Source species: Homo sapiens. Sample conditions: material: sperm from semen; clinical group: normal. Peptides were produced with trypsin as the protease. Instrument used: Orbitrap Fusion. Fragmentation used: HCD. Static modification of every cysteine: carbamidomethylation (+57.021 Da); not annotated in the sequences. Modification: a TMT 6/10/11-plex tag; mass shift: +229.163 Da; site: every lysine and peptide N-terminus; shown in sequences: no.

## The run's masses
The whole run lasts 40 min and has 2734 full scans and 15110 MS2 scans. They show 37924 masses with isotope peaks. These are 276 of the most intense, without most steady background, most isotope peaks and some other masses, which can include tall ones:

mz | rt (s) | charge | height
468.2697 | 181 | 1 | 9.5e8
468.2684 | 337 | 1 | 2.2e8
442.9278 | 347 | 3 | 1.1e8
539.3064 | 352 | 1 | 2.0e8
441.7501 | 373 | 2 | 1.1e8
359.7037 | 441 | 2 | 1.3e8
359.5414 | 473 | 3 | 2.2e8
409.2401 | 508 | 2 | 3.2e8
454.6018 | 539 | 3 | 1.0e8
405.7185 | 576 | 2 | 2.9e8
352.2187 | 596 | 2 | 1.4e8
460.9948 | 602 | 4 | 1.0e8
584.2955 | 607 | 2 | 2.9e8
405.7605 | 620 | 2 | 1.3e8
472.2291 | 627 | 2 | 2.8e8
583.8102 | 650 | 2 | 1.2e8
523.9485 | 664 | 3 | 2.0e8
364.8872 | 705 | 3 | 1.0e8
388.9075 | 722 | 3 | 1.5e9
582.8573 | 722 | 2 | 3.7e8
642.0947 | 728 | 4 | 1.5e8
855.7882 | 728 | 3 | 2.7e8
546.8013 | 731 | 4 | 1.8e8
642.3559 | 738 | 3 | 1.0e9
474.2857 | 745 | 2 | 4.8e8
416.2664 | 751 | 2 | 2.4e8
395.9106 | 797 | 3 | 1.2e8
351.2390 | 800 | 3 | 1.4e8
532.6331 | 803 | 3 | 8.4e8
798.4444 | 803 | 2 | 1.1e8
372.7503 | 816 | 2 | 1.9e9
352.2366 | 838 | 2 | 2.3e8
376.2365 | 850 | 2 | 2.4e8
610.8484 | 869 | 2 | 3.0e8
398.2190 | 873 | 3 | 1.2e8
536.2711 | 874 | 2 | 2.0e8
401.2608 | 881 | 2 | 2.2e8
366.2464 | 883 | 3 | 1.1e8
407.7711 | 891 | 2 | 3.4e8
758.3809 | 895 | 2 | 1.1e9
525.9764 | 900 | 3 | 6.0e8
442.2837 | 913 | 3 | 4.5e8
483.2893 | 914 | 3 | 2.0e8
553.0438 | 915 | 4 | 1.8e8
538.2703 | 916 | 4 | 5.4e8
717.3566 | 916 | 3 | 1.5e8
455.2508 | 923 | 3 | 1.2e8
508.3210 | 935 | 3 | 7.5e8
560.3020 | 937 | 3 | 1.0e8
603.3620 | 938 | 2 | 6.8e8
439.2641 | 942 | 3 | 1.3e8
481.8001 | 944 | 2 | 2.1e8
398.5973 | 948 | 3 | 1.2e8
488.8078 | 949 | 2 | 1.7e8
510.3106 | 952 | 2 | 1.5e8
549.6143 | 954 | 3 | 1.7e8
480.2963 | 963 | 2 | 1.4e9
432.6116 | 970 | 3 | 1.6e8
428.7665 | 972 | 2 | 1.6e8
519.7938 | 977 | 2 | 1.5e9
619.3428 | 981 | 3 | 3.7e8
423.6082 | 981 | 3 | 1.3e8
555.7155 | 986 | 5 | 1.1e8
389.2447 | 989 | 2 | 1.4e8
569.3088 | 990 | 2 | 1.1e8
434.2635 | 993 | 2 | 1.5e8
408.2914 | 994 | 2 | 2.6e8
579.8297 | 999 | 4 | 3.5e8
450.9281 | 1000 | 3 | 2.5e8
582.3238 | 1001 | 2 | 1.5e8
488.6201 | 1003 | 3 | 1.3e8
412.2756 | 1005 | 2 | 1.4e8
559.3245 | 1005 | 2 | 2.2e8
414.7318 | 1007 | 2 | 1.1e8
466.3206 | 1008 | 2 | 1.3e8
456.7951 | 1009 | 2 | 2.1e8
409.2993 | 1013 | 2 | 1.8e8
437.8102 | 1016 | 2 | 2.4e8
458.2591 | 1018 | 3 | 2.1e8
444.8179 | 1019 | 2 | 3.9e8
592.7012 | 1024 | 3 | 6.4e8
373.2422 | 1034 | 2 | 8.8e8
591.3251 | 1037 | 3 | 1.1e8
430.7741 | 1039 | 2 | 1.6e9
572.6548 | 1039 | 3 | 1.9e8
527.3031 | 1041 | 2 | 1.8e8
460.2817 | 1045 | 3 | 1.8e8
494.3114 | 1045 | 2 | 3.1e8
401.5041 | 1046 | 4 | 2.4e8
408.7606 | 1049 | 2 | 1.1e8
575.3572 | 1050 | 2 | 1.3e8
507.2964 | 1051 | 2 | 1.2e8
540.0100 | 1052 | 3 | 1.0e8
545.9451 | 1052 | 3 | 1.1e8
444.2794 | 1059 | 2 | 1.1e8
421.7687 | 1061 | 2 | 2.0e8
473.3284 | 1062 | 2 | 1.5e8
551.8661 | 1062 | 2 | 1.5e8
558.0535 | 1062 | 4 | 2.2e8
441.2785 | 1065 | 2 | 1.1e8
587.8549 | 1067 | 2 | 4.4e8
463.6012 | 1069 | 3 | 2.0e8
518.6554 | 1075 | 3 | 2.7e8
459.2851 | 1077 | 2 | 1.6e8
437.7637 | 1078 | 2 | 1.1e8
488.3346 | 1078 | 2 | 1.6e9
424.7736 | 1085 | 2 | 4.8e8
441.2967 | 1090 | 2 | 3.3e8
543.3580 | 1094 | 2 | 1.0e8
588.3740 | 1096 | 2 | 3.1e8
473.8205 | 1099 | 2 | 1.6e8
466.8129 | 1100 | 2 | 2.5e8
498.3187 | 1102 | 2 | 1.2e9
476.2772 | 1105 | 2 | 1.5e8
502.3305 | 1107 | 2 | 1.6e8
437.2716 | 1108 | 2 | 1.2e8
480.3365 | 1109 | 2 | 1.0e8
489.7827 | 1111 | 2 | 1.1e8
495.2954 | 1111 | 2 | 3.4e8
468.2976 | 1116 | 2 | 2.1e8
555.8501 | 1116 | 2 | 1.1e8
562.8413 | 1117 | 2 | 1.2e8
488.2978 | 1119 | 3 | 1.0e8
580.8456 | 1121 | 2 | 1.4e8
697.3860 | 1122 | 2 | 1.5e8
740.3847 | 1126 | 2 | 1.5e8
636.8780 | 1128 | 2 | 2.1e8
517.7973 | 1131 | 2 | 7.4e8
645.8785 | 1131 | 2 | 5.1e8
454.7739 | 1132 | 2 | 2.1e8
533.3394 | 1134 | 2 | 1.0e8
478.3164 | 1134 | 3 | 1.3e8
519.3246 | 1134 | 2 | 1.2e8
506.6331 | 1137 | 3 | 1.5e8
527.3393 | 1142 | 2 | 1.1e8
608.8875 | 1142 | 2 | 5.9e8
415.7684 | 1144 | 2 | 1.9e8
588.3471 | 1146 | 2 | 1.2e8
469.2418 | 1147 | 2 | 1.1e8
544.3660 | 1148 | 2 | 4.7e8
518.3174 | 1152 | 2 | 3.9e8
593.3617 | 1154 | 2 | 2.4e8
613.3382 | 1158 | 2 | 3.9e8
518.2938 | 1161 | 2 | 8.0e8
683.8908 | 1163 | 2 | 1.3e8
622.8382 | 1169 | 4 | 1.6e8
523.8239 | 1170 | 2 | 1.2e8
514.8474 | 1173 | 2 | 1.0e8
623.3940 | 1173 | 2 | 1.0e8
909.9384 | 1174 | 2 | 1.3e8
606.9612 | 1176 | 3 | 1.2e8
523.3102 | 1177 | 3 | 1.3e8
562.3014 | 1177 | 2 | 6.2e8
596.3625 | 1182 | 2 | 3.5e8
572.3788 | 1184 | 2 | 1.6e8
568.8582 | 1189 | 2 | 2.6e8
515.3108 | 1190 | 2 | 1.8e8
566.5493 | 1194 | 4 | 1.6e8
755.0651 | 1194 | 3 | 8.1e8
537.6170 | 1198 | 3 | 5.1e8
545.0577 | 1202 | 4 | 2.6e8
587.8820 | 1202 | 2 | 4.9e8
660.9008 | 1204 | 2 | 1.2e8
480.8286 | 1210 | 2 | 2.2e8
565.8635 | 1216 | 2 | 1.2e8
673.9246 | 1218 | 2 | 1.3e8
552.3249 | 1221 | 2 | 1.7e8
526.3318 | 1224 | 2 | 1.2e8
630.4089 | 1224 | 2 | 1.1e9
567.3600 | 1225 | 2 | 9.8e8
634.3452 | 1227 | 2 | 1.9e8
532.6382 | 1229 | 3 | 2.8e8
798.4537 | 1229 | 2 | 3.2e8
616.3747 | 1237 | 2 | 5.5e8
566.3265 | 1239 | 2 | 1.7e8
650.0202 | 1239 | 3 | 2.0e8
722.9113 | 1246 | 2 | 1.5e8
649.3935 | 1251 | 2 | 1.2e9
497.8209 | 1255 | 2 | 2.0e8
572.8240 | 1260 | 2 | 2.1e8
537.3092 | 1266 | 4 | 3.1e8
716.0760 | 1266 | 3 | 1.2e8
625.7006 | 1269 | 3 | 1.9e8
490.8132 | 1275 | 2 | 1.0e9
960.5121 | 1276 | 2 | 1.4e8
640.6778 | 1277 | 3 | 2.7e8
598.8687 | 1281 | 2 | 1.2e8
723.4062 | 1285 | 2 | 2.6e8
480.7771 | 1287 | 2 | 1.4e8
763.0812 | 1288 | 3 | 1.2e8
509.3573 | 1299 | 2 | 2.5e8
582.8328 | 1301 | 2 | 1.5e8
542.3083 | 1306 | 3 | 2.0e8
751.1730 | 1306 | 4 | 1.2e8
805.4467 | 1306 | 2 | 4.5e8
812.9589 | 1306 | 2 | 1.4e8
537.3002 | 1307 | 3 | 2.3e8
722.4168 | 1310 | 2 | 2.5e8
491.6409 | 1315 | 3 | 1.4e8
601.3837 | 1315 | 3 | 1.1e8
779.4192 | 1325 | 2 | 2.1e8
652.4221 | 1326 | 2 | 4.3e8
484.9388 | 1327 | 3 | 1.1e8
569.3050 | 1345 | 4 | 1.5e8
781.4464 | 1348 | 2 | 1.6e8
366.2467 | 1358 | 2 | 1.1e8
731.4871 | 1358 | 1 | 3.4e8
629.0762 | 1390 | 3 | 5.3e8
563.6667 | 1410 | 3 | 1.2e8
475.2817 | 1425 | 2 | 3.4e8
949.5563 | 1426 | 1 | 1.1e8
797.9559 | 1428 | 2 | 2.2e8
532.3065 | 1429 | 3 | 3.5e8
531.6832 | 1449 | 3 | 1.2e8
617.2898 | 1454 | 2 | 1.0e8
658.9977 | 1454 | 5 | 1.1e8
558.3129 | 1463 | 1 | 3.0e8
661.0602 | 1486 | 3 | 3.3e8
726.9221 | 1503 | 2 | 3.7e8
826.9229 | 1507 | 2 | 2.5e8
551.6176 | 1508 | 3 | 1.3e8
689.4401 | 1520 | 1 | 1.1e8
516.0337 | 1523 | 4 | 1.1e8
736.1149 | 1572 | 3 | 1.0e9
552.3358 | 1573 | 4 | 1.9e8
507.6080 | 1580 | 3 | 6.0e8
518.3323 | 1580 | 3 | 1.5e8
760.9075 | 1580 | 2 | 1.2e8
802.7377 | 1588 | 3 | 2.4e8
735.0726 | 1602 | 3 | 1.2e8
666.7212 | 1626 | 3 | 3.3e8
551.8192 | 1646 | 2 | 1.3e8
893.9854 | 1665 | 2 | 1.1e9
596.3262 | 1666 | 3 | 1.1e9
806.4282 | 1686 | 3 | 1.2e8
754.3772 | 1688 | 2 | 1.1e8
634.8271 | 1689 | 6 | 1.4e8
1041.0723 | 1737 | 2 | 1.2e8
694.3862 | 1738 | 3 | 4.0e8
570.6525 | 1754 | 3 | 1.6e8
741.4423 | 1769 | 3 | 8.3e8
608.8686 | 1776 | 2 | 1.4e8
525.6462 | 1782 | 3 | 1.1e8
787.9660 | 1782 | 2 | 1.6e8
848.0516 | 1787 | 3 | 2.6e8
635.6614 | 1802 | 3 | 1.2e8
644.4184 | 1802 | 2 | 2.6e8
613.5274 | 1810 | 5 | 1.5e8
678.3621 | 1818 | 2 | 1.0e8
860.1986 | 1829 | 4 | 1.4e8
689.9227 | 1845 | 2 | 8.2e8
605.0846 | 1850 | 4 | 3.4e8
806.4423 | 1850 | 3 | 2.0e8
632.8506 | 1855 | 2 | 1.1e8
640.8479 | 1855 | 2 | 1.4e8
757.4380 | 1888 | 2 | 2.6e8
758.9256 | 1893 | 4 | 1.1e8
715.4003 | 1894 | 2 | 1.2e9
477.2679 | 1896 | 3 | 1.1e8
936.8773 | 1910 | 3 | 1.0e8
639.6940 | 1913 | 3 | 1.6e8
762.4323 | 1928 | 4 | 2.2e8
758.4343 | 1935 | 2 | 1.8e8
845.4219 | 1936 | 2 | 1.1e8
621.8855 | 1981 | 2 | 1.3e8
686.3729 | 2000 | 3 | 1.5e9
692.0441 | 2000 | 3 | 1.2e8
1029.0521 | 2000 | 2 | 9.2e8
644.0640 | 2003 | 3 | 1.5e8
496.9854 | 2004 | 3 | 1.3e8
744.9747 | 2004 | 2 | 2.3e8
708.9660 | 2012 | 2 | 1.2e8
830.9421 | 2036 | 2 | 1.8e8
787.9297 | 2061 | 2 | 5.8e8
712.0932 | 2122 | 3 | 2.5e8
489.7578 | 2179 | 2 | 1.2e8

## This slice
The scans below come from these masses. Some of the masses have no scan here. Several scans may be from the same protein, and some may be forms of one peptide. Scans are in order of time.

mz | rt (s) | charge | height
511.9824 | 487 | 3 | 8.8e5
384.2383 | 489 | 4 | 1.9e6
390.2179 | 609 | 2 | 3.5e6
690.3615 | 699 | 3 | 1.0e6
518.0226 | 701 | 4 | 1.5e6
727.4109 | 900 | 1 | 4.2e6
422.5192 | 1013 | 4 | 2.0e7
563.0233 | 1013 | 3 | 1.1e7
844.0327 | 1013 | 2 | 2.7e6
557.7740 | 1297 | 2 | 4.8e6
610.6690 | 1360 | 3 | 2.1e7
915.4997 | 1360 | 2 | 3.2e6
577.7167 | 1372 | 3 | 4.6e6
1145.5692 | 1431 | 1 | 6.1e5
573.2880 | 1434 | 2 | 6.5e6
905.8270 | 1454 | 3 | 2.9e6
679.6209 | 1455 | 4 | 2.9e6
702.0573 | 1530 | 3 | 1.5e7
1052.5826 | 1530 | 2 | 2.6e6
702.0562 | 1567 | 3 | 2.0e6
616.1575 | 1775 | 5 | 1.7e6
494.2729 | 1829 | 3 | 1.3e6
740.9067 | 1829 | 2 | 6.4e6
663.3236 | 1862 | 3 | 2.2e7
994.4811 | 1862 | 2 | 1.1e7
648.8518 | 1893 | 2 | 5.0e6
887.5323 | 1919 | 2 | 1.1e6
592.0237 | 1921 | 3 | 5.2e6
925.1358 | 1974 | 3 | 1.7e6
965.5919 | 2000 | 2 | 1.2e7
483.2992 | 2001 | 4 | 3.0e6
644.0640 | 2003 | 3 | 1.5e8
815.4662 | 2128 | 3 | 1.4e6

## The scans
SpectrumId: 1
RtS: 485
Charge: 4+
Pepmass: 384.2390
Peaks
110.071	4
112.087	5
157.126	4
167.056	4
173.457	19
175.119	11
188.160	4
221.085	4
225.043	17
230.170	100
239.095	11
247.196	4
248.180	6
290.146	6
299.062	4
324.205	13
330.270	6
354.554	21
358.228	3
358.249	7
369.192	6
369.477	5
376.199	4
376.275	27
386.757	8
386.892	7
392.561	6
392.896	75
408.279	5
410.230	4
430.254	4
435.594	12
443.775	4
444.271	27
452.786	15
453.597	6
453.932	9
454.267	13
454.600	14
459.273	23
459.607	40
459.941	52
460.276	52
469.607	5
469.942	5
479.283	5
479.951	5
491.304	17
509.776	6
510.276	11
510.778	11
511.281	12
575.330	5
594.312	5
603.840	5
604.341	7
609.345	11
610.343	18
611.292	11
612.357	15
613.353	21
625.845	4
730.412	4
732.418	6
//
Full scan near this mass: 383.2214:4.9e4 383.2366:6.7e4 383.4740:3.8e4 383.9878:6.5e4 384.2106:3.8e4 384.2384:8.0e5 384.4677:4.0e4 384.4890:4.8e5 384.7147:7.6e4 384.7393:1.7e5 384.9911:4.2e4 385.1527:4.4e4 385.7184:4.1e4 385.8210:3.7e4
Putative peptide: QKGDRDK
Probability: 90%
From: Outer dense fiber protein 2 (ODF2, Q5BJF6)
Identified fragments: y1 +K (376.28), y2 +D (491.30), y3++ +R (324.21), y5++ +GD (410.23), b1 +Q (358.23), b2++ +K (358.25), b3++ +G (386.76), b4++ +D (444.27), b6+++ +RD (386.89), R-NH3 immonium (112.09), cleaved tag (230.17)

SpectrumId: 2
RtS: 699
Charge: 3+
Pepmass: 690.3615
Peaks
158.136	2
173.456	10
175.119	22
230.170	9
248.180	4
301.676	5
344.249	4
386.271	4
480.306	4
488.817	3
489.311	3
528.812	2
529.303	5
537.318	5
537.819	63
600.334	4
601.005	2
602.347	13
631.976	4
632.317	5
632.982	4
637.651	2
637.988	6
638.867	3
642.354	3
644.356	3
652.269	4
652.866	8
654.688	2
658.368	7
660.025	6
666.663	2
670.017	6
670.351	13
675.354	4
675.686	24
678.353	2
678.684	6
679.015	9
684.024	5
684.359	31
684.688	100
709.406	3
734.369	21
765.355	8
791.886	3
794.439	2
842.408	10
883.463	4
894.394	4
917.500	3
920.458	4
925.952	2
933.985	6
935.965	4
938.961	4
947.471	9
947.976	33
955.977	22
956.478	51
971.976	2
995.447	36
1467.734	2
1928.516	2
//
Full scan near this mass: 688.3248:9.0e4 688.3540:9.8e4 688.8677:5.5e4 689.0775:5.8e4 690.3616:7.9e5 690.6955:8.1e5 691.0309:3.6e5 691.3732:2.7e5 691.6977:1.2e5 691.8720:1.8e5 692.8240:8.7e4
Putative peptide: RTDKDTEITCSER
Probability: 99%
From: Epithelial cell adhesion molecule (EPCAM, P16422)
Identified fragments: y1 +R (175.12), y5 (652.27), y6 +I (765.36), y7 +E (894.39), y8 +T (995.45), y10 +KD (1467.73), y10++ (734.37), y11++ +D (791.89), y12++ +T (842.41), b1 +R (386.27), b3 +TD (602.35), b3++ (301.68), b4++ +K (480.31), b5++ +D (537.82), b7++ +TE (652.87), b8++ +I (709.41), b11++ +TCS (883.46), b12++ +E (947.98), b5-H2O++ (528.81), b5-NH3++ (529.30), b7-NH3++ (644.36), p-H2O+++ (684.36), p-NH3+++ (684.69), cleaved tag (230.17)

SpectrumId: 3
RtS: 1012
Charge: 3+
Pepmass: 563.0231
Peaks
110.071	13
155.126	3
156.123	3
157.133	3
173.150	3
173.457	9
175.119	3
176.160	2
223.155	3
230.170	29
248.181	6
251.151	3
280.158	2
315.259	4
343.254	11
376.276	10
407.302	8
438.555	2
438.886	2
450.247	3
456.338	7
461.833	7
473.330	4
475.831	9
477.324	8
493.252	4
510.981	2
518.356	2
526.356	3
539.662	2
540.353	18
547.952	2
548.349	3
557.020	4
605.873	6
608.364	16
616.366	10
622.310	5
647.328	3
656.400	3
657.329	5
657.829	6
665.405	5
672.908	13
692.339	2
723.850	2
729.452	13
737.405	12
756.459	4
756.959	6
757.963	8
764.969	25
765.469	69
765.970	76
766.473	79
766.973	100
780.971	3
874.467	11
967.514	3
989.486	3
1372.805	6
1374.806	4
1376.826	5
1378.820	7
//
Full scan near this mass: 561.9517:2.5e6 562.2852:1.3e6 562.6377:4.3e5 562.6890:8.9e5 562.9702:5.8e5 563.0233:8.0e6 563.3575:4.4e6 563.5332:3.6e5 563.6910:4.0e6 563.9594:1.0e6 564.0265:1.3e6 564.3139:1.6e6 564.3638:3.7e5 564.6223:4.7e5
Putative peptide: LIKHEMTK
Probability: 99%
From: Mitochondrial pyruvate carrier 1 (MPC1, Q9Y5U8)
Identified fragments: y1 +K (376.28), y2 +T (477.32), y3 +M (608.36), y4 +E (737.41), y5 +H (874.47), y6++ +K (616.37), y7++ +I (672.91), b1 +L (343.25), b2 +I (456.34), b3++ +K (407.30), b4++ +H (475.83), b5++ +E (540.35), b6++ +M (605.87), b7++ +T (656.40), a1 (315.26), p-H2O+++ (557.02), H immonium (110.07), cleaved tag (230.17)

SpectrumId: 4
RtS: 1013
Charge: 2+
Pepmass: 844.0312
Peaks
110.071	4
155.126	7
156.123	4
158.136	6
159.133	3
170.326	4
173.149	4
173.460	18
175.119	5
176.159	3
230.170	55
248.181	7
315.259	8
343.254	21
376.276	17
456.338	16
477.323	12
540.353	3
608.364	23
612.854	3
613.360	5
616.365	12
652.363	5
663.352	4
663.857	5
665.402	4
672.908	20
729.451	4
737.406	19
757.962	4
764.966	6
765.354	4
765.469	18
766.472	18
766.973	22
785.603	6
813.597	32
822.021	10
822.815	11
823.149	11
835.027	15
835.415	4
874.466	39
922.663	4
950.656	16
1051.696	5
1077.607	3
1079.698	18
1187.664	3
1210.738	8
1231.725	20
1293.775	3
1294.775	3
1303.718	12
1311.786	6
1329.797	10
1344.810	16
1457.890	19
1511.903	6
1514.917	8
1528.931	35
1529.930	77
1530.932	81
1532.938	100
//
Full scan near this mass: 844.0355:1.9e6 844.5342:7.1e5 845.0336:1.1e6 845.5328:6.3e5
Same neutral mass as scan 3, at another charge and at about the same time. Recurring here: that scan's b5++, y1, y2, y3, y4, y5, y6++ and y7++.
Putative peptide: LIKHEMTK
Probability: 99%
From: Mitochondrial pyruvate carrier 1 (MPC1, Q9Y5U8)
Identified fragments: y1 +K (376.28), y2 +T (477.32), y3 +M (608.36), y4 +E (737.41), y5 +H (874.47), y6 +K (1231.73), y6++ (616.37), y7 +I (1344.81), y7++ (672.91), b1 +L (343.25), b2 +I (456.34), b3 +K (813.60), b4 +H (950.66), b5 +E (1079.70), b5++ (540.35), b6 +M (1210.74), b7 +T (1311.79), b7-H2O (1293.78), a1 (315.26), a3 (785.60), a4 (922.66), p-H2O++ (835.03), H immonium (110.07), cleaved tag (230.17), b7-H2O isotope (1294.78)

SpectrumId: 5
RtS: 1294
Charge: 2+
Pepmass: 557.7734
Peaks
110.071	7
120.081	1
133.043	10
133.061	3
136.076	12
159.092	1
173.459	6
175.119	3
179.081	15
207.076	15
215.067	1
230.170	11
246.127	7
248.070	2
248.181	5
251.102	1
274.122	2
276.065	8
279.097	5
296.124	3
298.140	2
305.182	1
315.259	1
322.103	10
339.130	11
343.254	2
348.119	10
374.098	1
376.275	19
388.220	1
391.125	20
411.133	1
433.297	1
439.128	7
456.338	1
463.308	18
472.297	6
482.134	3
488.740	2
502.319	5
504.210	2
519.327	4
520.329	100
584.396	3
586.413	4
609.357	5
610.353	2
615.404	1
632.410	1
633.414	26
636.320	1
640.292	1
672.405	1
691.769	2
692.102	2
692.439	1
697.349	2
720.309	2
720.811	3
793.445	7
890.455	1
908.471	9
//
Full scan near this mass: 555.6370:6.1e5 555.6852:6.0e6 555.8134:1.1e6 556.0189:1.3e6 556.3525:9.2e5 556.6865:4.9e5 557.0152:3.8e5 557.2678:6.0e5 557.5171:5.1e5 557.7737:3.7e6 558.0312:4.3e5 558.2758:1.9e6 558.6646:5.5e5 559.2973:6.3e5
Putative peptide: no peptide assigned

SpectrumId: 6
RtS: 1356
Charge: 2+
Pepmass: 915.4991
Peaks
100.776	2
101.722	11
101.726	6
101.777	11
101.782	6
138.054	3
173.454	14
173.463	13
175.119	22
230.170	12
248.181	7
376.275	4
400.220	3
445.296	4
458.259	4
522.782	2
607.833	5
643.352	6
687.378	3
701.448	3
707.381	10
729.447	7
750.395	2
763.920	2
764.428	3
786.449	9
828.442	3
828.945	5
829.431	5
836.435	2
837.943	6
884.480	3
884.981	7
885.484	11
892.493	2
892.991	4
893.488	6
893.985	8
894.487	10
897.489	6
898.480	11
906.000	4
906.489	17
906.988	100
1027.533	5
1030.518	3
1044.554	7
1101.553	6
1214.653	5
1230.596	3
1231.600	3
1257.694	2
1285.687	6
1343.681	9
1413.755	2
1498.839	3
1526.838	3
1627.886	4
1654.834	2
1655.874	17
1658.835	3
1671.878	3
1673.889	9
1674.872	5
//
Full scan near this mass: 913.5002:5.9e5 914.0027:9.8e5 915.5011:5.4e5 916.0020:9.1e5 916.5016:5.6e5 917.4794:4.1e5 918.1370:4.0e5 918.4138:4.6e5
Putative peptide: TRLEADEVAAQLER
Probability: 99%
From: Outer dense fiber protein 2 (ODF2, Q5BJF6)
Identified fragments: y1 +R (175.12), y6 (687.38), y7 +V (786.45), y9 +DE (1030.52), y10 +A (1101.55), y11 +E (1230.60), y12 +L (1343.68), y13++ +R (750.40), b4 (729.45), b7 +ADE (1044.55), b7++ (522.78), b9 +VA (1214.65), b9++ (607.83), b10 +A (1285.69), b10++ (643.35), b11 +Q (1413.76), b11++ (707.38), b12 +L (1526.84), b12++ (763.92), b13 +E (1655.87), b13++ (828.44), y3-NH3 (400.22), b6-NH3 (898.48), b7-NH3 (1027.53), a4 (701.45), a10 (1257.69), a12 (1498.84), a13 (1627.89), p-H2O++ (906.49), p-NH3++ (906.99), cleaved tag (230.17), b12++ isotope (764.43), b13++ isotope (828.95), y11 isotope (1231.60)

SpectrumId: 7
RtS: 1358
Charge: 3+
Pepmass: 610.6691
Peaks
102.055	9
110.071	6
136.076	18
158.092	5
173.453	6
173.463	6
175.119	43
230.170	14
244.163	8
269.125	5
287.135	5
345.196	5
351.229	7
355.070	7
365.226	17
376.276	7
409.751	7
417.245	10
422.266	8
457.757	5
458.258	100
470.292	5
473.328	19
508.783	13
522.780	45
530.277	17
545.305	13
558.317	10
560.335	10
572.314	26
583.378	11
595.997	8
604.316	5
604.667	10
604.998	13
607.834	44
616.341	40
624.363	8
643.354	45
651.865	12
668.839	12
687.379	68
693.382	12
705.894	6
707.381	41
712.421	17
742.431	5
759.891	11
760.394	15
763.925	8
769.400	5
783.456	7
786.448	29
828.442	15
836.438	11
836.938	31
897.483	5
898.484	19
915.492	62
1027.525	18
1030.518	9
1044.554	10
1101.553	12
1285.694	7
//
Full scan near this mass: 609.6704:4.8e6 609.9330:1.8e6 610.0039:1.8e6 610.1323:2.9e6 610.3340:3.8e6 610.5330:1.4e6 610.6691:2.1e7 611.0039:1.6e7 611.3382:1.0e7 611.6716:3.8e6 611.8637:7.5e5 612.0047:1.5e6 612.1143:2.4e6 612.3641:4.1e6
Same neutral mass as scan 6, in a different charge state and at about the same time. Shared peaks include scan 6's b11++, b12++, b13++, y1, y6, y7, y9 and y10.
Putative peptide: TRLEADEVAAQLER
Probability: 99%
From: Outer dense fiber protein 2 (ODF2, Q5BJF6)
Identified fragments: y1 +R (175.12), y3 +LE (417.25), y4 +Q (545.31), y5 +A (616.34), y6 +A (687.38), y7 +V (786.45), y9 +DE (1030.52), y10 +A (1101.55), b2++ +TR (244.16), b4++ +LE (365.23), b6++ +AD (458.26), b7 +E (1044.55), b7++ (522.78), b8++ +V (572.31), b9++ +A (607.83), b10 +A (1285.69), b10++ (643.35), b11++ +Q (707.38), b12++ +L (763.93), b13++ +E (828.44), y1-NH3 (158.09), y2-NH3 (287.14), b2-NH3 (470.29), b3-NH3 (583.38), b4-NH3 (712.42), b5-NH3 (783.46), b6-NH3 (898.48), b7-NH3 (1027.53), p-H2O+++ (604.67), p-NH3+++ (605.00), E immonium (102.06), cleaved tag (230.17)

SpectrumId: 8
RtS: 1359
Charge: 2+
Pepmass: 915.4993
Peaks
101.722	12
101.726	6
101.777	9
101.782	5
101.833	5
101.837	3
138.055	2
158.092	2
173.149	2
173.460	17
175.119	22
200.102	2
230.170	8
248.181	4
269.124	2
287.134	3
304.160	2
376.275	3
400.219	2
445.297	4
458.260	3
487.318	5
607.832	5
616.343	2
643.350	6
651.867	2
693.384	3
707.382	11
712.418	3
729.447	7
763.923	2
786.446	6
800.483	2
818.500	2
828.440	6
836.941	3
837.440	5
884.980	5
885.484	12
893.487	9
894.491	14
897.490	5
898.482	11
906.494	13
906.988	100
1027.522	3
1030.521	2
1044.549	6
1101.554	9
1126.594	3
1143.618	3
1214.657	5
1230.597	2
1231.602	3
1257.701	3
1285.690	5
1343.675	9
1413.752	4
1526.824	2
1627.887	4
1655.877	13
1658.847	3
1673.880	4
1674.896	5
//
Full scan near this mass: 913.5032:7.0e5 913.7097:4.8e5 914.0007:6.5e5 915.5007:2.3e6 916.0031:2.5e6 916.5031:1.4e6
The same precursor as scan 6 and at about the same time. Recurring here: that scan's b13, b13++, y1, y7, y9, y10, y11 and y12.
Putative peptide: TRLEADEVAAQLER
Probability: 99%
From: Outer dense fiber protein 2 (ODF2, Q5BJF6)
Identified fragments: y1 +R (175.12), y2 +E (304.16), y5 +AQL (616.34), y7 +VA (786.45), y9 +DE (1030.52), y10 +A (1101.55), y11 +E (1230.60), y12 +L (1343.68), b2 +TR (487.32), b4 +LE (729.45), b5 +A (800.48), b7 +DE (1044.55), b8 +V (1143.62), b9 +A (1214.66), b9++ (607.83), b10 +A (1285.69), b10++ (643.35), b11 +Q (1413.75), b11++ (707.38), b12 +L (1526.82), b12++ (763.92), b13 +E (1655.88), b13++ (828.44), y1-NH3 (158.09), y2-NH3 (287.13), y3-NH3 (400.22), b4-NH3 (712.42), b6-H2O (897.49), b6-NH3 (898.48), b7-NH3 (1027.52), b8-NH3 (1126.59), a10 (1257.70), a13 (1627.89), p-H2O++ (906.49), p-NH3++ (906.99), int. AQ (200.10), cleaved tag (230.17), y11 isotope (1231.60)

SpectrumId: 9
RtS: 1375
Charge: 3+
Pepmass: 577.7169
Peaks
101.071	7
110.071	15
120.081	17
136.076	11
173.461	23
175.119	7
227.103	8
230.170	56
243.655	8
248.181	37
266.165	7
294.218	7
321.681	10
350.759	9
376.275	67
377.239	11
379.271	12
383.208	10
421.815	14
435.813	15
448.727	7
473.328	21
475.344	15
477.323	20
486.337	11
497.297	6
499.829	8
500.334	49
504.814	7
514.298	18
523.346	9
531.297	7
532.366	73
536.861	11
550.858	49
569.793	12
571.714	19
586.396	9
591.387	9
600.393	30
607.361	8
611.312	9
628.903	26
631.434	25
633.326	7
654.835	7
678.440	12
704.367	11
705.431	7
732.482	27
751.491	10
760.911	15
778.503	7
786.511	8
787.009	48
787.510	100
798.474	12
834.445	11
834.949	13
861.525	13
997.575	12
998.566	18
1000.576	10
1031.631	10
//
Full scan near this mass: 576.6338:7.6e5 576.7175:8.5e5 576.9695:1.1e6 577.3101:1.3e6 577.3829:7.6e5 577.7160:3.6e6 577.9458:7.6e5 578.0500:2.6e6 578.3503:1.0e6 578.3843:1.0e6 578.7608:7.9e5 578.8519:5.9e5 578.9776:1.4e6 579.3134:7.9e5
Putative peptide: KIGLETVGVK
Probability: 99%
From: Thioredoxin reductase 1, cytoplasmic (TXNRD1, Q16881)
Identified fragments: y1 +K (376.28), y2 +V (475.34), y3 +G (532.37), y4 +V (631.43), y5 +T (732.48), y6 +E (861.53), y8 +GL (1031.63), b1++ +K (294.22), b2++ +I (350.76), b3++ +G (379.27), b4++ +L (435.81), b5++ +E (500.33), b6++ +T (550.86), b7++ +V (600.39), b8++ +G (628.90), b9++ +V (678.44), b7-H2O++ (591.39), p-H2O+++ (571.71), cleaved tag (230.17)

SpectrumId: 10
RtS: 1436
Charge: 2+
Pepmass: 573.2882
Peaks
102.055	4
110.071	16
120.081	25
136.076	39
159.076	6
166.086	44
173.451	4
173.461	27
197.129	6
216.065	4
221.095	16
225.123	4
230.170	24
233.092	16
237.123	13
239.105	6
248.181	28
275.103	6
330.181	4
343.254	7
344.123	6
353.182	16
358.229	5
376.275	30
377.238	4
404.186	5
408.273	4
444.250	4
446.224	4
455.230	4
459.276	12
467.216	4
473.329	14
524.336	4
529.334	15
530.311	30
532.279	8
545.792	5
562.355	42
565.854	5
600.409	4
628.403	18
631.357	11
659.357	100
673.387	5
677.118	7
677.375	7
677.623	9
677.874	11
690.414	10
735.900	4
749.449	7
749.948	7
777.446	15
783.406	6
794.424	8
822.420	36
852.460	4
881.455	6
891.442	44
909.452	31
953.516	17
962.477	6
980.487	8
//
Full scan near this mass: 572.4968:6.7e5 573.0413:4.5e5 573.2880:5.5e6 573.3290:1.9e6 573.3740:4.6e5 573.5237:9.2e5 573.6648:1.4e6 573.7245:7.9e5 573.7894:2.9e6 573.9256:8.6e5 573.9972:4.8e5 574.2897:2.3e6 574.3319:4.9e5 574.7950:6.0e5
Putative peptide: QTAEYSAF
Probability: 99%
From: Outer dense fiber protein 2 (ODF2, Q5BJF6)
Identified fragments: y1 +F (166.09), y2 +A (237.12), b1 +Q (358.23), b2 +T (459.28), b3 +A (530.31), b4 +E (659.36), b5 +Y (822.42), b6 +S (909.45), b7 +A (980.49), b6-H2O (891.44), b7-H2O (962.48), a4 (631.36), a5 (794.42), a6 (881.46), int. SA (159.08), E immonium (102.06), F immonium (120.08), Y immonium (136.08), cleaved tag (230.17)

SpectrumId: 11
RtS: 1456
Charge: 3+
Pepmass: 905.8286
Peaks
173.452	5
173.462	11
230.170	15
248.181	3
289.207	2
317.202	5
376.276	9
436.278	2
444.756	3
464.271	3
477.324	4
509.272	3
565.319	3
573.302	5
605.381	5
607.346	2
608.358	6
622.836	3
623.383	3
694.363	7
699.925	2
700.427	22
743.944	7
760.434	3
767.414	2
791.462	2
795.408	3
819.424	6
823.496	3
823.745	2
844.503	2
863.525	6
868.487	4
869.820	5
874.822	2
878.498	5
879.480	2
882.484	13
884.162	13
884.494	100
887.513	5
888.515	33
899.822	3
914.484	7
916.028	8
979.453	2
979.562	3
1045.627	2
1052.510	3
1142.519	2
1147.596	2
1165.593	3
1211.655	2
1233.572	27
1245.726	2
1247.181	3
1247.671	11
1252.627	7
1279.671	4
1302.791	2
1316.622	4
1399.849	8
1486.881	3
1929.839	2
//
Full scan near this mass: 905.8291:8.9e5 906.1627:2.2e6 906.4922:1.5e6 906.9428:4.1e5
Putative peptide: SFTETM(+15.99)SSLSPGKPWQTK
Probability: 99%
From: MYG1 exonuclease (MYG1, Q9HB07)
Identified fragments: y1 +K (376.28), y2 +T (477.32), y3 +Q (605.38), y4 +W (791.46), y5 +P (888.52), y5++ (444.76), y6++ +K (623.38), y7 +G (1302.79), y8 +P (1399.85), y8++ (700.43), y9 +S (1486.88), y9++ (743.94), y12++ +SSL (887.51), b1 +S (317.20), b2 +F (464.27), b3 +T (565.32), b4 +E (694.36), b5 +T (795.41), b10 (1316.62), b13++ +PGK (914.48), b8-CH4SO (1052.51), b9-CH4SO (1165.59), b10-CH4SO (1252.63), a1 (289.21), a2 (436.28), a5 (767.41), p-CH4SO+++ (884.49), p-H2O+++ (899.82), cleaved tag (230.17)

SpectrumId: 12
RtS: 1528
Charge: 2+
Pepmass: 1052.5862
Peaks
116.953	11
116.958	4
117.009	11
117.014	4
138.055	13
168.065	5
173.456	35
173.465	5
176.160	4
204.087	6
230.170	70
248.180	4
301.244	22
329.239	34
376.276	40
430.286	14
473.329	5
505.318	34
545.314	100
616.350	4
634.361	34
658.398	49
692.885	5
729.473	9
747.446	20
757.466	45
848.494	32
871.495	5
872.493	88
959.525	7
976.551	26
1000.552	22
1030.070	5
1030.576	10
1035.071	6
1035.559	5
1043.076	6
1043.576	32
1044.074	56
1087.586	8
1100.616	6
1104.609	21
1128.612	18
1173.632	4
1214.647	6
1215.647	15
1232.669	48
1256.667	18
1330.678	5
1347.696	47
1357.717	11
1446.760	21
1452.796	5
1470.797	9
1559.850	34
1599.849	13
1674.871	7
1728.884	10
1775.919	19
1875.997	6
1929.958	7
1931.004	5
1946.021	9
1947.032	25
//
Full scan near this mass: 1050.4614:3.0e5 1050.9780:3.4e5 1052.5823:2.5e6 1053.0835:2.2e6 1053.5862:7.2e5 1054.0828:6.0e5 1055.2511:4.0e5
Putative peptide: VTDLVN(+0.98)QQQTLEEK
Probability: 99%
From: Outer dense fiber protein 2 (ODF2, Q5BJF6)
Identified fragments: y1 +K (376.28), y2 +E (505.32), y3 +E (634.36), y4 +L (747.45), y5 +T (848.49), y6 +Q (976.55), y7 +Q (1104.61), y8 +Q (1232.67), y9 +N(+0.98) (1347.70), y10 +V (1446.76), y11 +L (1559.85), y12 +D (1674.87), y13 +T (1775.92), b1 +V (329.24), b2 +T (430.29), b3 +D (545.31), b4 +L (658.40), b5 +V (757.47), b6 +N(+0.98) (872.49), b7 +Q (1000.55), b8 +Q (1128.61), b9 +Q (1256.67), b10 +T (1357.72), b11 +L (1470.80), b12 +E (1599.85), b13 +E (1728.88), y3-H2O (616.35), y6-NH3 (959.53), y7-NH3 (1087.59), y8-H2O (1214.65), y8-NH3 (1215.65), y9-NH3 (1330.68), b11-H2O (1452.80), a1 (301.24), a5 (729.47), a8 (1100.62), p-H2O++ (1043.58), p-NH3++ (1044.07), cleaved tag (230.17)

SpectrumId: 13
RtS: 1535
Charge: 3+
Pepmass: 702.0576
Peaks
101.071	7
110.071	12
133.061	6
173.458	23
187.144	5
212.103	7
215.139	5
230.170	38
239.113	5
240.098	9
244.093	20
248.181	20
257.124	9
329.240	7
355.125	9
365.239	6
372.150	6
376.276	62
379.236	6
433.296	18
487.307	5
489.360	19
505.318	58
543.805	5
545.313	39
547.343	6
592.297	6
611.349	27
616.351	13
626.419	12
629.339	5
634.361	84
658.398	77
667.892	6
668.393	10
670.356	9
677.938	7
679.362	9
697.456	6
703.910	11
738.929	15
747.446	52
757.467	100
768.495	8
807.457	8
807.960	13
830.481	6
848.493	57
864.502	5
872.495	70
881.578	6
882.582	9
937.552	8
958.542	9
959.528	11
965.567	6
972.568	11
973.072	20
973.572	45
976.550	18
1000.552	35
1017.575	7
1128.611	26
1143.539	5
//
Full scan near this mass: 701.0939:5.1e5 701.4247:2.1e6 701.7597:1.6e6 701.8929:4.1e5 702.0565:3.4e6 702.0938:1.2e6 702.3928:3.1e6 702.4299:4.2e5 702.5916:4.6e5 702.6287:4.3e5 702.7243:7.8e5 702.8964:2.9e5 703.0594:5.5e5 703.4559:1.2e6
The same neutral mass as scan 12, in a different charge state and at about the same time. The peaks in common include scan 12's b7, b8, y1, y2, y3, y4, y5 and y6.
Putative peptide: VTDLVN(+0.98)QQQTLEEK
Probability: 99%
From: Outer dense fiber protein 2 (ODF2, Q5BJF6)
Identified fragments: y1 +K (376.28), y2 +E (505.32), y3 +E (634.36), y4 +L (747.45), y5 +T (848.49), y6 +Q (976.55), b1 +V (329.24), b3 +TD (545.31), b4 +L (658.40), b5 +V (757.47), b6 +N(+0.98) (872.50), b7 +Q (1000.55), b8 +Q (1128.61), y2-H2O (487.31), y3-H2O (616.35), y5-H2O (830.48), y6-H2O (958.54), y6-NH3 (959.53), y7-H2O++ (543.81), int. TL-CO (187.14), int. TL (215.14), int. N(+0.98)Q (244.09), int. QQ (257.12), int. N(+0.98)QQ (372.15), Q immonium (101.07), cleaved tag (230.17)

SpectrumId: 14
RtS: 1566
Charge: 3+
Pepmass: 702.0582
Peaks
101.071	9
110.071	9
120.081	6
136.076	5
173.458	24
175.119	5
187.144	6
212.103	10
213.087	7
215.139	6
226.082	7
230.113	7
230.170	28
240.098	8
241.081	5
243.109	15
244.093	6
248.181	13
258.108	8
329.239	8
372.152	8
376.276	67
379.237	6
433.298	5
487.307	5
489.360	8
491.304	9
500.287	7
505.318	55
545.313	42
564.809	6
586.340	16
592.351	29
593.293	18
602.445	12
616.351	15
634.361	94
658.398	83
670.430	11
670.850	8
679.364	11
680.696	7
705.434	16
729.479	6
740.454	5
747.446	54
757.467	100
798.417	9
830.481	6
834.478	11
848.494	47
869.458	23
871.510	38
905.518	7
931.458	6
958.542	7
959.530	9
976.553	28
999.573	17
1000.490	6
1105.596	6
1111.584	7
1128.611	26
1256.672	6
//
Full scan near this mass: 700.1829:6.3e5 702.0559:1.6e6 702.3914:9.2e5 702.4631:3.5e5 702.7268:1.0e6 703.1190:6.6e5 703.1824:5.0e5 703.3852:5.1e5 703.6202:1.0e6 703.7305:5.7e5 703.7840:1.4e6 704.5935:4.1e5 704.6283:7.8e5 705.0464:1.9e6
The same precursor as scan 13. A modification may sit on another residue here, which would move the fragments between the two sites. Recurring here: that scan's b5, b8, y1, y2, y3, y4, y5 and y6.
Putative peptide: VTDLVNQQ(+0.98)QTLEEK
Probability: 99%
From: Outer dense fiber protein 2 (ODF2, Q5BJF6)
Identified fragments: y1 +K (376.28), y2 +E (505.32), y3 +E (634.36), y4 +L (747.45), y5 +T (848.49), y6 +Q (976.55), y7 +Q(+0.98) (1105.60), b1 +V (329.24), b3 +TD (545.31), b4 +L (658.40), b5 +V (757.47), b6 +N (871.51), b7 +Q (999.57), b8 +Q(+0.98) (1128.61), b9 +Q (1256.67), y2-H2O (487.31), y3-H2O (616.35), y5-H2O (830.48), y6-H2O (958.54), y6-NH3 (959.53), b8-NH3 (1111.58), int. TL-CO (187.14), int. QT-H2O (212.10), int. TL (215.14), int. QT (230.11), int. NQ (243.11), int. QQ(+0.98) (258.11), int. NQQ(+0.98) (372.15), Q immonium (101.07), cleaved tag (230.17)

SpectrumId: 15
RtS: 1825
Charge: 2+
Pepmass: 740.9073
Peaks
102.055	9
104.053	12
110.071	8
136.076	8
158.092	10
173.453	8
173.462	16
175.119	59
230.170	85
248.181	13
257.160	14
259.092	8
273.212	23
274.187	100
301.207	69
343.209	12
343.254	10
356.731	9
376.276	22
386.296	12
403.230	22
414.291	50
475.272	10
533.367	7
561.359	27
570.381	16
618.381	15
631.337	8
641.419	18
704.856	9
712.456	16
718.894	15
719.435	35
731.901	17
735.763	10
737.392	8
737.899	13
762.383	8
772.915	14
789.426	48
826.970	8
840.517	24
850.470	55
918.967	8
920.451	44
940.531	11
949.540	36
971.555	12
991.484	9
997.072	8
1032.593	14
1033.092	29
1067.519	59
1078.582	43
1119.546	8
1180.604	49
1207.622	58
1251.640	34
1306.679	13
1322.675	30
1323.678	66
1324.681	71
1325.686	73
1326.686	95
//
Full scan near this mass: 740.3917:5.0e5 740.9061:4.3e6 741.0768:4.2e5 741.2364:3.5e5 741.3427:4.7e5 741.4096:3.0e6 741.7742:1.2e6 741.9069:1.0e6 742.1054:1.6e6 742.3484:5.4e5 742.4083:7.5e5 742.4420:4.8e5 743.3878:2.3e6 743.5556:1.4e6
Putative peptide: ALFGTMVEEVR
Probability: 99%
From: Membrane metallo-endopeptidase-like 1 (MMEL1, Q495T6)
Identified fragments: y1 +R (175.12), y2 +V (274.19), y3 +E (403.23), y5 +VE (631.34), y6 +M (762.38), y8 +GT (920.45), y9 +F (1067.52), y10 +L (1180.60), b1 +A (301.21), b2 +L (414.29), b3 +F (561.36), b4 +G (618.38), b5 +T (719.44), b6 +M (850.47), b7 +V (949.54), b8 +E (1078.58), b9 +E (1207.62), b10 +V (1306.68), y1-NH3 (158.09), y2-NH3 (257.16), a1 (273.21), a2 (386.30), a3 (533.37), p-H2O++ (731.90), int. EE (259.09), E immonium (102.06), M immonium (104.05), cleaved tag (230.17)

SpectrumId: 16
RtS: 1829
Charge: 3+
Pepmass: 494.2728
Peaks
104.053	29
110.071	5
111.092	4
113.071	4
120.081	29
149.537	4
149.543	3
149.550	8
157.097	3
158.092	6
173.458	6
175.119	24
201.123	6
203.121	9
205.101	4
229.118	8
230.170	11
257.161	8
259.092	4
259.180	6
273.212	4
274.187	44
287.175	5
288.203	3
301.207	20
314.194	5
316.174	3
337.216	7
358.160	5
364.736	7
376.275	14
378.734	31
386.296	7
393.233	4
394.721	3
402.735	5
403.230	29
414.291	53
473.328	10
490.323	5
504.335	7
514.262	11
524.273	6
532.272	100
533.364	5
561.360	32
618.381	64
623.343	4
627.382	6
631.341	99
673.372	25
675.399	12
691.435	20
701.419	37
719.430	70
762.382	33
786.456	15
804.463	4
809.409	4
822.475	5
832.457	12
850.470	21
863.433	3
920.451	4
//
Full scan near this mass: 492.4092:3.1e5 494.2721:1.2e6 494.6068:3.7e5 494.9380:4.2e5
The same neutral mass as scan 15, at another charge and at about the same time. The peaks in common include scan 15's b5, b6, y1, y2, y3, y5, y6 and y8.
Putative peptide: ALFGTMVEEVR
Probability: 99%
From: Membrane metallo-endopeptidase-like 1 (MMEL1, Q495T6)
Identified fragments: y1 +R (175.12), y2 +V (274.19), y3 +E (403.23), y4 +E (532.27), y5 +V (631.34), y5++ (316.17), y6 +M (762.38), y7 +T (863.43), y8 +G (920.45), b1 +A (301.21), b2 +L (414.29), b3 +F (561.36), b4 +G (618.38), b5 +T (719.43), b6 +M (850.47), y1-NH3 (158.09), y2-NH3 (257.16), y4-H2O (514.26), b5-H2O (701.42), b6-H2O (832.46), a1 (273.21), a2 (386.30), a3 (533.36), a5 (691.44), a6 (822.48), int. VE-CO (201.12), int. VE (229.12), int. EE (259.09), int. VEE (358.16), M immonium (104.05), F immonium (120.08), cleaved tag (230.17)

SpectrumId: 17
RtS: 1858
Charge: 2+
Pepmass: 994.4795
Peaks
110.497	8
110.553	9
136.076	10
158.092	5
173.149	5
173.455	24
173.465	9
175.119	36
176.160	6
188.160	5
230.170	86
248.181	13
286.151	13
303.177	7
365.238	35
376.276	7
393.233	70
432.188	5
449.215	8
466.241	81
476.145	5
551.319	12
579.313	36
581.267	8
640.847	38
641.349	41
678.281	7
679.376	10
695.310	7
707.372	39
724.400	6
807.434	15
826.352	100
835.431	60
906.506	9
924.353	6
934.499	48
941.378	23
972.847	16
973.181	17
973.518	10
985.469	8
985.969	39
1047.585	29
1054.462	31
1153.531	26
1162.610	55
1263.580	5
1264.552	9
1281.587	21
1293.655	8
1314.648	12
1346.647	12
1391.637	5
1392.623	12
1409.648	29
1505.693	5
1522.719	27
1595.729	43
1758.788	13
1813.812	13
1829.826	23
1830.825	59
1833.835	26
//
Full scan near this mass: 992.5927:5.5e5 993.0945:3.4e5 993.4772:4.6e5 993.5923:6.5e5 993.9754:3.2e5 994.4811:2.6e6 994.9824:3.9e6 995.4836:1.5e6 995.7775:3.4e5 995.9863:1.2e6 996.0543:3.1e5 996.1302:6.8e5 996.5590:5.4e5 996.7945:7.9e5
Putative peptide: YWQQVIDMNDYQR
Probability: 99%
From: UDP-glucose 6-dehydrogenase (UGDH, O60701)
Identified fragments: y1 +R (175.12), y2 +Q (303.18), y3 +Y (466.24), y4 +D (581.27), y5 +N (695.31), y6 +M (826.35), y7 +D (941.38), y8 +I (1054.46), y9 +V (1153.53), y10 +Q (1281.59), y11 +Q (1409.65), y12 +W (1595.73), b1 +Y (393.23), b2 +W (579.31), b3 +Q (707.37), b4 +Q (835.43), b5 +V (934.50), b6 +I (1047.59), b7 +D (1162.61), b8 +M (1293.66), b10 +ND (1522.72), y1-NH3 (158.09), y2-NH3 (286.15), y3-NH3 (449.22), y5-NH3 (678.28), y7-NH3 (924.35), y10-H2O (1263.58), y10-NH3 (1264.55), y11-H2O (1391.64), y11-NH3 (1392.62), b10-NH3 (1505.69), a1 (365.24), a2 (551.32), a3 (679.38), a4 (807.43), a5 (906.51), p-H2O++ (985.47), p-NH3++ (985.97), int. DMND (476.15), Y immonium (136.08), cleaved tag (230.17)

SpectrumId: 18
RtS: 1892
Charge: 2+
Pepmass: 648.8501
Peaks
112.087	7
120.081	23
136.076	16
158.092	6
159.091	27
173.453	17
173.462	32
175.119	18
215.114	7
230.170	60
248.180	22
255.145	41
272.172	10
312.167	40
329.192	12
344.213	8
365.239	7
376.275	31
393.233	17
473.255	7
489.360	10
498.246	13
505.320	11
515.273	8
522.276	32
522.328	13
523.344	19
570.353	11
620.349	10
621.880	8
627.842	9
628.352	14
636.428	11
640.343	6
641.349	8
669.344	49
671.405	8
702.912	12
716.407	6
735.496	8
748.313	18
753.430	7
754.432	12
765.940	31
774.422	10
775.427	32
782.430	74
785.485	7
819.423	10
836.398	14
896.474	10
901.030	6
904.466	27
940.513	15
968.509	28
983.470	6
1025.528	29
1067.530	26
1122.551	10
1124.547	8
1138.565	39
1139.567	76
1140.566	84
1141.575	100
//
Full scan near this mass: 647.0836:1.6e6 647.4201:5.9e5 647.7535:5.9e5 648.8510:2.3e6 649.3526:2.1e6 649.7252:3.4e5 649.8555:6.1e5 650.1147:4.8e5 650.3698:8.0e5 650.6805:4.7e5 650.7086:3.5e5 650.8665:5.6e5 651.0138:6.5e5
Putative peptide: YEFLWGPR
Probability: 99%
From: Melanoma-associated antigen B6B (MAGEB6B, A0A0J9YX57) (or a close relative)
Identified fragments: y1 +R (175.12), y2 +P (272.17), y3 +G (329.19), y4 +W (515.27), y5 +L (628.35), y6 +F (775.43), y7 +E (904.47), b1 +Y (393.23), b2 +E (522.28), b3 +F (669.34), b4 +L (782.43), b5 +W (968.51), b6 +G (1025.53), y1-NH3 (158.09), y2-NH3 (255.15), y3-NH3 (312.17), y4-NH3 (498.25), a1 (365.24), a3 (641.35), a4 (754.43), a5 (940.51), p-NH3++ (640.34), R-NH3 immonium (112.09), F immonium (120.08), Y immonium (136.08), W immonium (159.09), cleaved tag (230.17)

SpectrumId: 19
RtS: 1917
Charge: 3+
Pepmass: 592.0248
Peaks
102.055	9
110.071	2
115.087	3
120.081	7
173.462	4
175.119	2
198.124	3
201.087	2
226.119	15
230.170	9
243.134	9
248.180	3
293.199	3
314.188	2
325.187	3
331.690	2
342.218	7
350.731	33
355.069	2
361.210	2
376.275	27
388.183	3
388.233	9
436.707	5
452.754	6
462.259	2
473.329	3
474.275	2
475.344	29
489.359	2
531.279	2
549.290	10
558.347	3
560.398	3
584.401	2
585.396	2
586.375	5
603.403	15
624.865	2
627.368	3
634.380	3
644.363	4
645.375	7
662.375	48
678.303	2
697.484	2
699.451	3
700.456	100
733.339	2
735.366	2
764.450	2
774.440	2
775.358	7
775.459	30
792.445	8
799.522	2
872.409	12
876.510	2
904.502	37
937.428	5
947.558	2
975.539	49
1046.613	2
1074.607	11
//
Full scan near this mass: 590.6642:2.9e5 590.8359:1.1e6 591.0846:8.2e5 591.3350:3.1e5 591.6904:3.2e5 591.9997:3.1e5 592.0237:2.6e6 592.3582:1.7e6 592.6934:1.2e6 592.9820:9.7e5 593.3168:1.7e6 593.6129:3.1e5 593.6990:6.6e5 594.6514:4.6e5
Putative peptide: MTSILEAVPQVK
Probability: 99%
From: GMP reductase 1 (GMPR, P36959)
Identified fragments: y1 +K (376.28), y2 +V (475.34), y3 +Q (603.40), y4 +P (700.46), y4++ (350.73), y5 +V (799.52), b1 +M (361.21), b2 +T (462.26), b3 +S (549.29), b4 +I (662.38), b5 +L (775.46), b6 +E (904.50), b7 +A (975.54), b8 +V (1074.61), y3-H2O (585.40), y3-NH3 (586.38), y4-NH3++ (342.22), b3-H2O (531.28), b4-H2O (644.36), a4 (634.38), a6 (876.51), a8 (1046.61), int. PQ-CO (198.12), int. EA (201.09), int. PQ (226.12), int. LE (243.13), int. VPQ (325.19), E immonium (102.06), cleaved tag (230.17)
Probably mixed in: VTQSFLPPGWEMR/3 at m/z 592.98, with y1 (175.12), b3 (558.35), b4 (645.38), y5 (678.30), y6 (775.36), b5 (792.45), y7 (872.41)

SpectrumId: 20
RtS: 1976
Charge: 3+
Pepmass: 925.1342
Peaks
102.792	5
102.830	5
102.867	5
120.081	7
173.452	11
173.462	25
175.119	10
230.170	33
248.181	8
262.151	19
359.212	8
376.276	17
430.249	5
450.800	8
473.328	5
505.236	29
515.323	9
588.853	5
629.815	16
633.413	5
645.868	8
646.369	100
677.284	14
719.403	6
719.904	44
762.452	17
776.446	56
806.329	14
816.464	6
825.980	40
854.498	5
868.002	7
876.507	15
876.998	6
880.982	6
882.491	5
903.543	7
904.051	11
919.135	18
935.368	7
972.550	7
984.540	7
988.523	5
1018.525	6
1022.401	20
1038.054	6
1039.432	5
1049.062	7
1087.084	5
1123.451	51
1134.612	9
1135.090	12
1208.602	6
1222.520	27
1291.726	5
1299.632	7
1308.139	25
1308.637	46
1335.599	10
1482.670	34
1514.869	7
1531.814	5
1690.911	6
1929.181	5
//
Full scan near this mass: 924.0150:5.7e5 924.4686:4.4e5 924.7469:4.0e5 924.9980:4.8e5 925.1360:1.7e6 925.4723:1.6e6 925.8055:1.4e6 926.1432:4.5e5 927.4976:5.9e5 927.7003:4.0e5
Putative peptide: EALKEFDFLVTSEEGDNESR
Probability: 99%
From: Striatin (STRN, O43815)
Identified fragments: y1 +R (175.12), y2 +S (262.15), y4 +NE (505.24), y6 +GD (677.28), y7 +E (806.33), y8 +E (935.37), y9 +S (1022.40), y10 +T (1123.45), y11 +V (1222.52), y12 +L (1335.60), y13 +F (1482.67), b1 +E (359.21), b2 +A (430.25), b4++ +LK (450.80), b5++ +E (515.32), b6++ +F (588.85), b7 +D (1291.73), b7++ (646.37), b8++ +F (719.90), b9++ +L (776.45), b10++ +V (825.98), b11++ +T (876.51), b13++ +SE (984.54), b14++ +E (1049.06), b16++ +GD (1135.09), p-H2O+++ (919.14), F immonium (120.08), cleaved tag (230.17)

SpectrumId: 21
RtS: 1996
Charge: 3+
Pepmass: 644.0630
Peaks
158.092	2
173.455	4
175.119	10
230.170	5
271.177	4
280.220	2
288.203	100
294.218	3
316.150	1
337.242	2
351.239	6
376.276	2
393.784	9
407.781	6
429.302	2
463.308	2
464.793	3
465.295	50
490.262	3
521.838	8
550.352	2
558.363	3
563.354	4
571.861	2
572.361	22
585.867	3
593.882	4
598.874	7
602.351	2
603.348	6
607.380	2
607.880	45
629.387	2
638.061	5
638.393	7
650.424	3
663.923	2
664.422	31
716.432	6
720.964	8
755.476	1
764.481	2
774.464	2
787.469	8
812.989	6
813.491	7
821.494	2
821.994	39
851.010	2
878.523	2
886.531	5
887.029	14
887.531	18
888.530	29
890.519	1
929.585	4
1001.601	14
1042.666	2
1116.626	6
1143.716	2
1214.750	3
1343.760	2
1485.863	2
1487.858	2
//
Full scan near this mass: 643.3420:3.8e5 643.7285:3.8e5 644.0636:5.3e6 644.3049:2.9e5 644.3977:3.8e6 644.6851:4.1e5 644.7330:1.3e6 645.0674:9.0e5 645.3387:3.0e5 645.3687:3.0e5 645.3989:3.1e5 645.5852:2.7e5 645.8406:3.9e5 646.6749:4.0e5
Putative peptide: KNIDLTAIISDLR
Probability: 99%
From: Outer dense fiber protein 2 (ODF2, Q5BJF6)
Identified fragments: y1 +R (175.12), y2 +L (288.20), y4 +SD (490.26), y5 +I (603.35), y6 +I (716.43), y7 +A (787.47), y9 +LT (1001.60), y10 +D (1116.63), y12 +NI (1343.76), b1++ +K (294.22), b2++ +N (351.24), b3++ +I (407.78), b4 +D (929.59), b4++ (465.30), b5 +L (1042.67), b5++ (521.84), b6 +T (1143.72), b6++ (572.36), b7 +A (1214.75), b7++ (607.88), b8++ +I (664.42), b9++ +I (720.96), b10++ +S (764.48), b11++ +D (821.99), y1-NH3 (158.09), y2-NH3 (271.18), b6-H2O++ (563.35), b7-H2O++ (598.87), b10-H2O++ (755.48), b11-H2O++ (812.99), p-H2O+++ (638.06), p-NH3+++ (638.39), int. ISD (316.15), cleaved tag (230.17), b11-H2O++ isotope (813.49)

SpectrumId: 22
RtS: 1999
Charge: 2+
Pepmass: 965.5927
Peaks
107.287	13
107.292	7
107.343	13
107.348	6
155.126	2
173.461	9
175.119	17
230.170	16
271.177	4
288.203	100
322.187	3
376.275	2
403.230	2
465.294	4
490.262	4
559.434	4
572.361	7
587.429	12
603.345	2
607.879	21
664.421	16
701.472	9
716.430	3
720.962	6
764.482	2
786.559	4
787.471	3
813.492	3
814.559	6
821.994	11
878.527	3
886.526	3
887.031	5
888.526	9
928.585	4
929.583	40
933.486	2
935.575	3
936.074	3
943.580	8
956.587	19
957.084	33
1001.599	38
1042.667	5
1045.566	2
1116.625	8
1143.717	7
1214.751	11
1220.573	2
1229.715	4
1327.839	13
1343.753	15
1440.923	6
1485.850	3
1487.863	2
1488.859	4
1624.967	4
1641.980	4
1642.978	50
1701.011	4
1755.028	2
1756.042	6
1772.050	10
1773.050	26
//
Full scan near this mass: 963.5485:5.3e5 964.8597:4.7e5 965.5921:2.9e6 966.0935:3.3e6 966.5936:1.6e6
The same neutral mass as scan 21, in a different charge state and at about the same time. Shared peaks include scan 21's y2, y4, y5, y6, y7, y9, y10 and y12.
Putative peptide: KNIDLTAIISDLR
Probability: 99%
From: Outer dense fiber protein 2 (ODF2, Q5BJF6)
Identified fragments: y1 +R (175.12), y2 +L (288.20), y3 +D (403.23), y4 +S (490.26), y5 +I (603.35), y6 +I (716.43), y7 +A (787.47), y9 +LT (1001.60), y10 +D (1116.63), y11 +I (1229.72), y12 +N (1343.75), b1 +K (587.43), b2 +N (701.47), b3 +I (814.56), b4 +D (929.58), b5 +L (1042.67), b6 +T (1143.72), b6++ (572.36), b7 +A (1214.75), b7++ (607.88), b8 +I (1327.84), b8++ (664.42), b9 +I (1440.92), b9++ (720.96), b10++ +S (764.48), b11 +D (1642.98), b11++ (821.99), b12++ +L (878.53), y2-NH3 (271.18), b11-H2O (1624.97), a1 (559.43), a3 (786.56), p-H2O++ (956.59), p-NH3++ (957.08), cleaved tag (230.17)

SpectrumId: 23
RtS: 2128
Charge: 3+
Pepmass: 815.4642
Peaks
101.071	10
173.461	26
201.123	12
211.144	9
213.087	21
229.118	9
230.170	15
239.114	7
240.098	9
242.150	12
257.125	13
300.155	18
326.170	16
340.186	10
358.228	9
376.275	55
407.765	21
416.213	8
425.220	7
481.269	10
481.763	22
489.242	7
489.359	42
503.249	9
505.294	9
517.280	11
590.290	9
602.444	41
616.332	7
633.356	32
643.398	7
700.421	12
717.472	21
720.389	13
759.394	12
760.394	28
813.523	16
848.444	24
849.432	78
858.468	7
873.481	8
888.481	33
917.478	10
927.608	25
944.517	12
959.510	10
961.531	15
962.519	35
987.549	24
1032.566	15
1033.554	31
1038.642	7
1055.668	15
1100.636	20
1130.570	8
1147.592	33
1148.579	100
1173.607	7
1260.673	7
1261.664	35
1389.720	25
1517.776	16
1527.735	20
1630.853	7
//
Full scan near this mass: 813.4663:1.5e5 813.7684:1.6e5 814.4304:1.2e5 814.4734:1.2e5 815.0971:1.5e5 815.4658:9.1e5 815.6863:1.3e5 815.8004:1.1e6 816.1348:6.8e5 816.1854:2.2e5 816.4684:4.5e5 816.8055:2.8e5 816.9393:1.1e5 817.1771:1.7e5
Putative peptide: QFQSQ(+0.98)LADLQQLPDILK
Probability: 98%
From: Outer dense fiber protein 2 (ODF2, Q5BJF6)
Identified fragments: y1 +K (376.28), y2 +L (489.36), y3 +I (602.44), y4 +D (717.47), y5++ +P (407.77), y6 +L (927.61), y7 +Q (1055.67), b1 +Q (358.23), b2 +F (505.29), b3 +Q (633.36), b4 +S (720.39), b5 +Q(+0.98) (849.43), b6 +L (962.52), b7 +A (1033.55), b8 +D (1148.58), b9 +L (1261.66), b10 +Q (1389.72), b11 +Q (1517.78), b12 +L (1630.85), y7-NH3 (1038.64), b3-NH3 (616.33), b8-H2O (1130.57), int. DL-CO (201.12), int. LP (211.14), int. PD (213.09), int. DL (229.12), int. LQ (242.15), int. QQ (257.13), int. LAD (300.16), int. LPD (326.17), Q immonium (101.07), cleaved tag (230.17)

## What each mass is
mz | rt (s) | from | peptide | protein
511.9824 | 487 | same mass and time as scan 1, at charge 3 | QKGDRDK | ODF2
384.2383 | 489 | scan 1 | QKGDRDK | ODF2
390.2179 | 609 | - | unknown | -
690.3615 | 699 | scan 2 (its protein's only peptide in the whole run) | RTDKDTEITCSER | EPCAM (rests on one peptide)
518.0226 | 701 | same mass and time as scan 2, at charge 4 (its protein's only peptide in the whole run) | RTDKDTEITCSER | EPCAM (rests on one peptide)
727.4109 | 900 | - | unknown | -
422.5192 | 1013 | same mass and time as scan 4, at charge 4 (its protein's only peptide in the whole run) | LIKHEMTK | MPC1 (rests on one peptide)
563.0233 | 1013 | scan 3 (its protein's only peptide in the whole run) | LIKHEMTK | MPC1 (rests on one peptide)
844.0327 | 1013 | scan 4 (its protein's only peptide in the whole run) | LIKHEMTK | MPC1 (rests on one peptide)
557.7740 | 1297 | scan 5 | unknown | -
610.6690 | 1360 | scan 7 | TRLEADEVAAQLER | ODF2
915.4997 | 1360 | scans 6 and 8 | TRLEADEVAAQLER | ODF2
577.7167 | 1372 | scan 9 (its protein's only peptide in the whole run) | KIGLETVGVK | TXNRD1 (rests on one peptide)
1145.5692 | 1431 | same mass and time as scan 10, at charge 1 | QTAEYSAF | ODF2
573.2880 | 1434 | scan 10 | QTAEYSAF | ODF2
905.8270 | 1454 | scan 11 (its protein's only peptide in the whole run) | SFTETM(+15.99)SSLSPGKPWQTK | MYG1 (rests on one peptide)
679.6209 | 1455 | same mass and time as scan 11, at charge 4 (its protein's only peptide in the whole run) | SFTETM(+15.99)SSLSPGKPWQTK | MYG1 (rests on one peptide)
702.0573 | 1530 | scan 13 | VTDLVN(+0.98)QQQTLEEK | ODF2
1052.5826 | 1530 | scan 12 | VTDLVN(+0.98)QQQTLEEK | ODF2
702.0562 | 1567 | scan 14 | VTDLVNQQ(+0.98)QTLEEK | ODF2
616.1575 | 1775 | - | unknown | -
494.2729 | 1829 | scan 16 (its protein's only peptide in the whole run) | ALFGTMVEEVR | MMEL1 (rests on one peptide)
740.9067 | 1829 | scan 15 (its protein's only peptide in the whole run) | ALFGTMVEEVR | MMEL1 (rests on one peptide)
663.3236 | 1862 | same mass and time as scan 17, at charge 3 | YWQQVIDMNDYQR | UGDH
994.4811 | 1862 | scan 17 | YWQQVIDMNDYQR | UGDH
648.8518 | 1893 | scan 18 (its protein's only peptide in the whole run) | YEFLWGPR | MAGEB6B (or a close relative) (rests on one peptide)
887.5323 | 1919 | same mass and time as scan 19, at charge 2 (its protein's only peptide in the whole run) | MTSILEAVPQVK | GMPR (rests on one peptide)
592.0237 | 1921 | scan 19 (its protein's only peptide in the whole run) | MTSILEAVPQVK | GMPR (rests on one peptide)
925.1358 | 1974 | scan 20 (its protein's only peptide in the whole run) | EALKEFDFLVTSEEGDNESR | STRN (rests on one peptide)
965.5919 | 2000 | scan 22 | KNIDLTAIISDLR | ODF2
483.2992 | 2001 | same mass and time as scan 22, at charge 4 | KNIDLTAIISDLR | ODF2
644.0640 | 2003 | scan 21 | KNIDLTAIISDLR | ODF2
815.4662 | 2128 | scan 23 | QFQSQ(+0.98)LADLQQLPDILK | ODF2

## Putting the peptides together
- Scans 1, 6, 7, 8, 10, 12, 13, 14, 21, 22 and 23: 6 peptides of Outer dense fiber protein 2 (ODF2, Q5BJF6). These scans cover residues 393-399, 469-482, 497-504, 553-566, 588-604 and 623-635 of its 829 residues.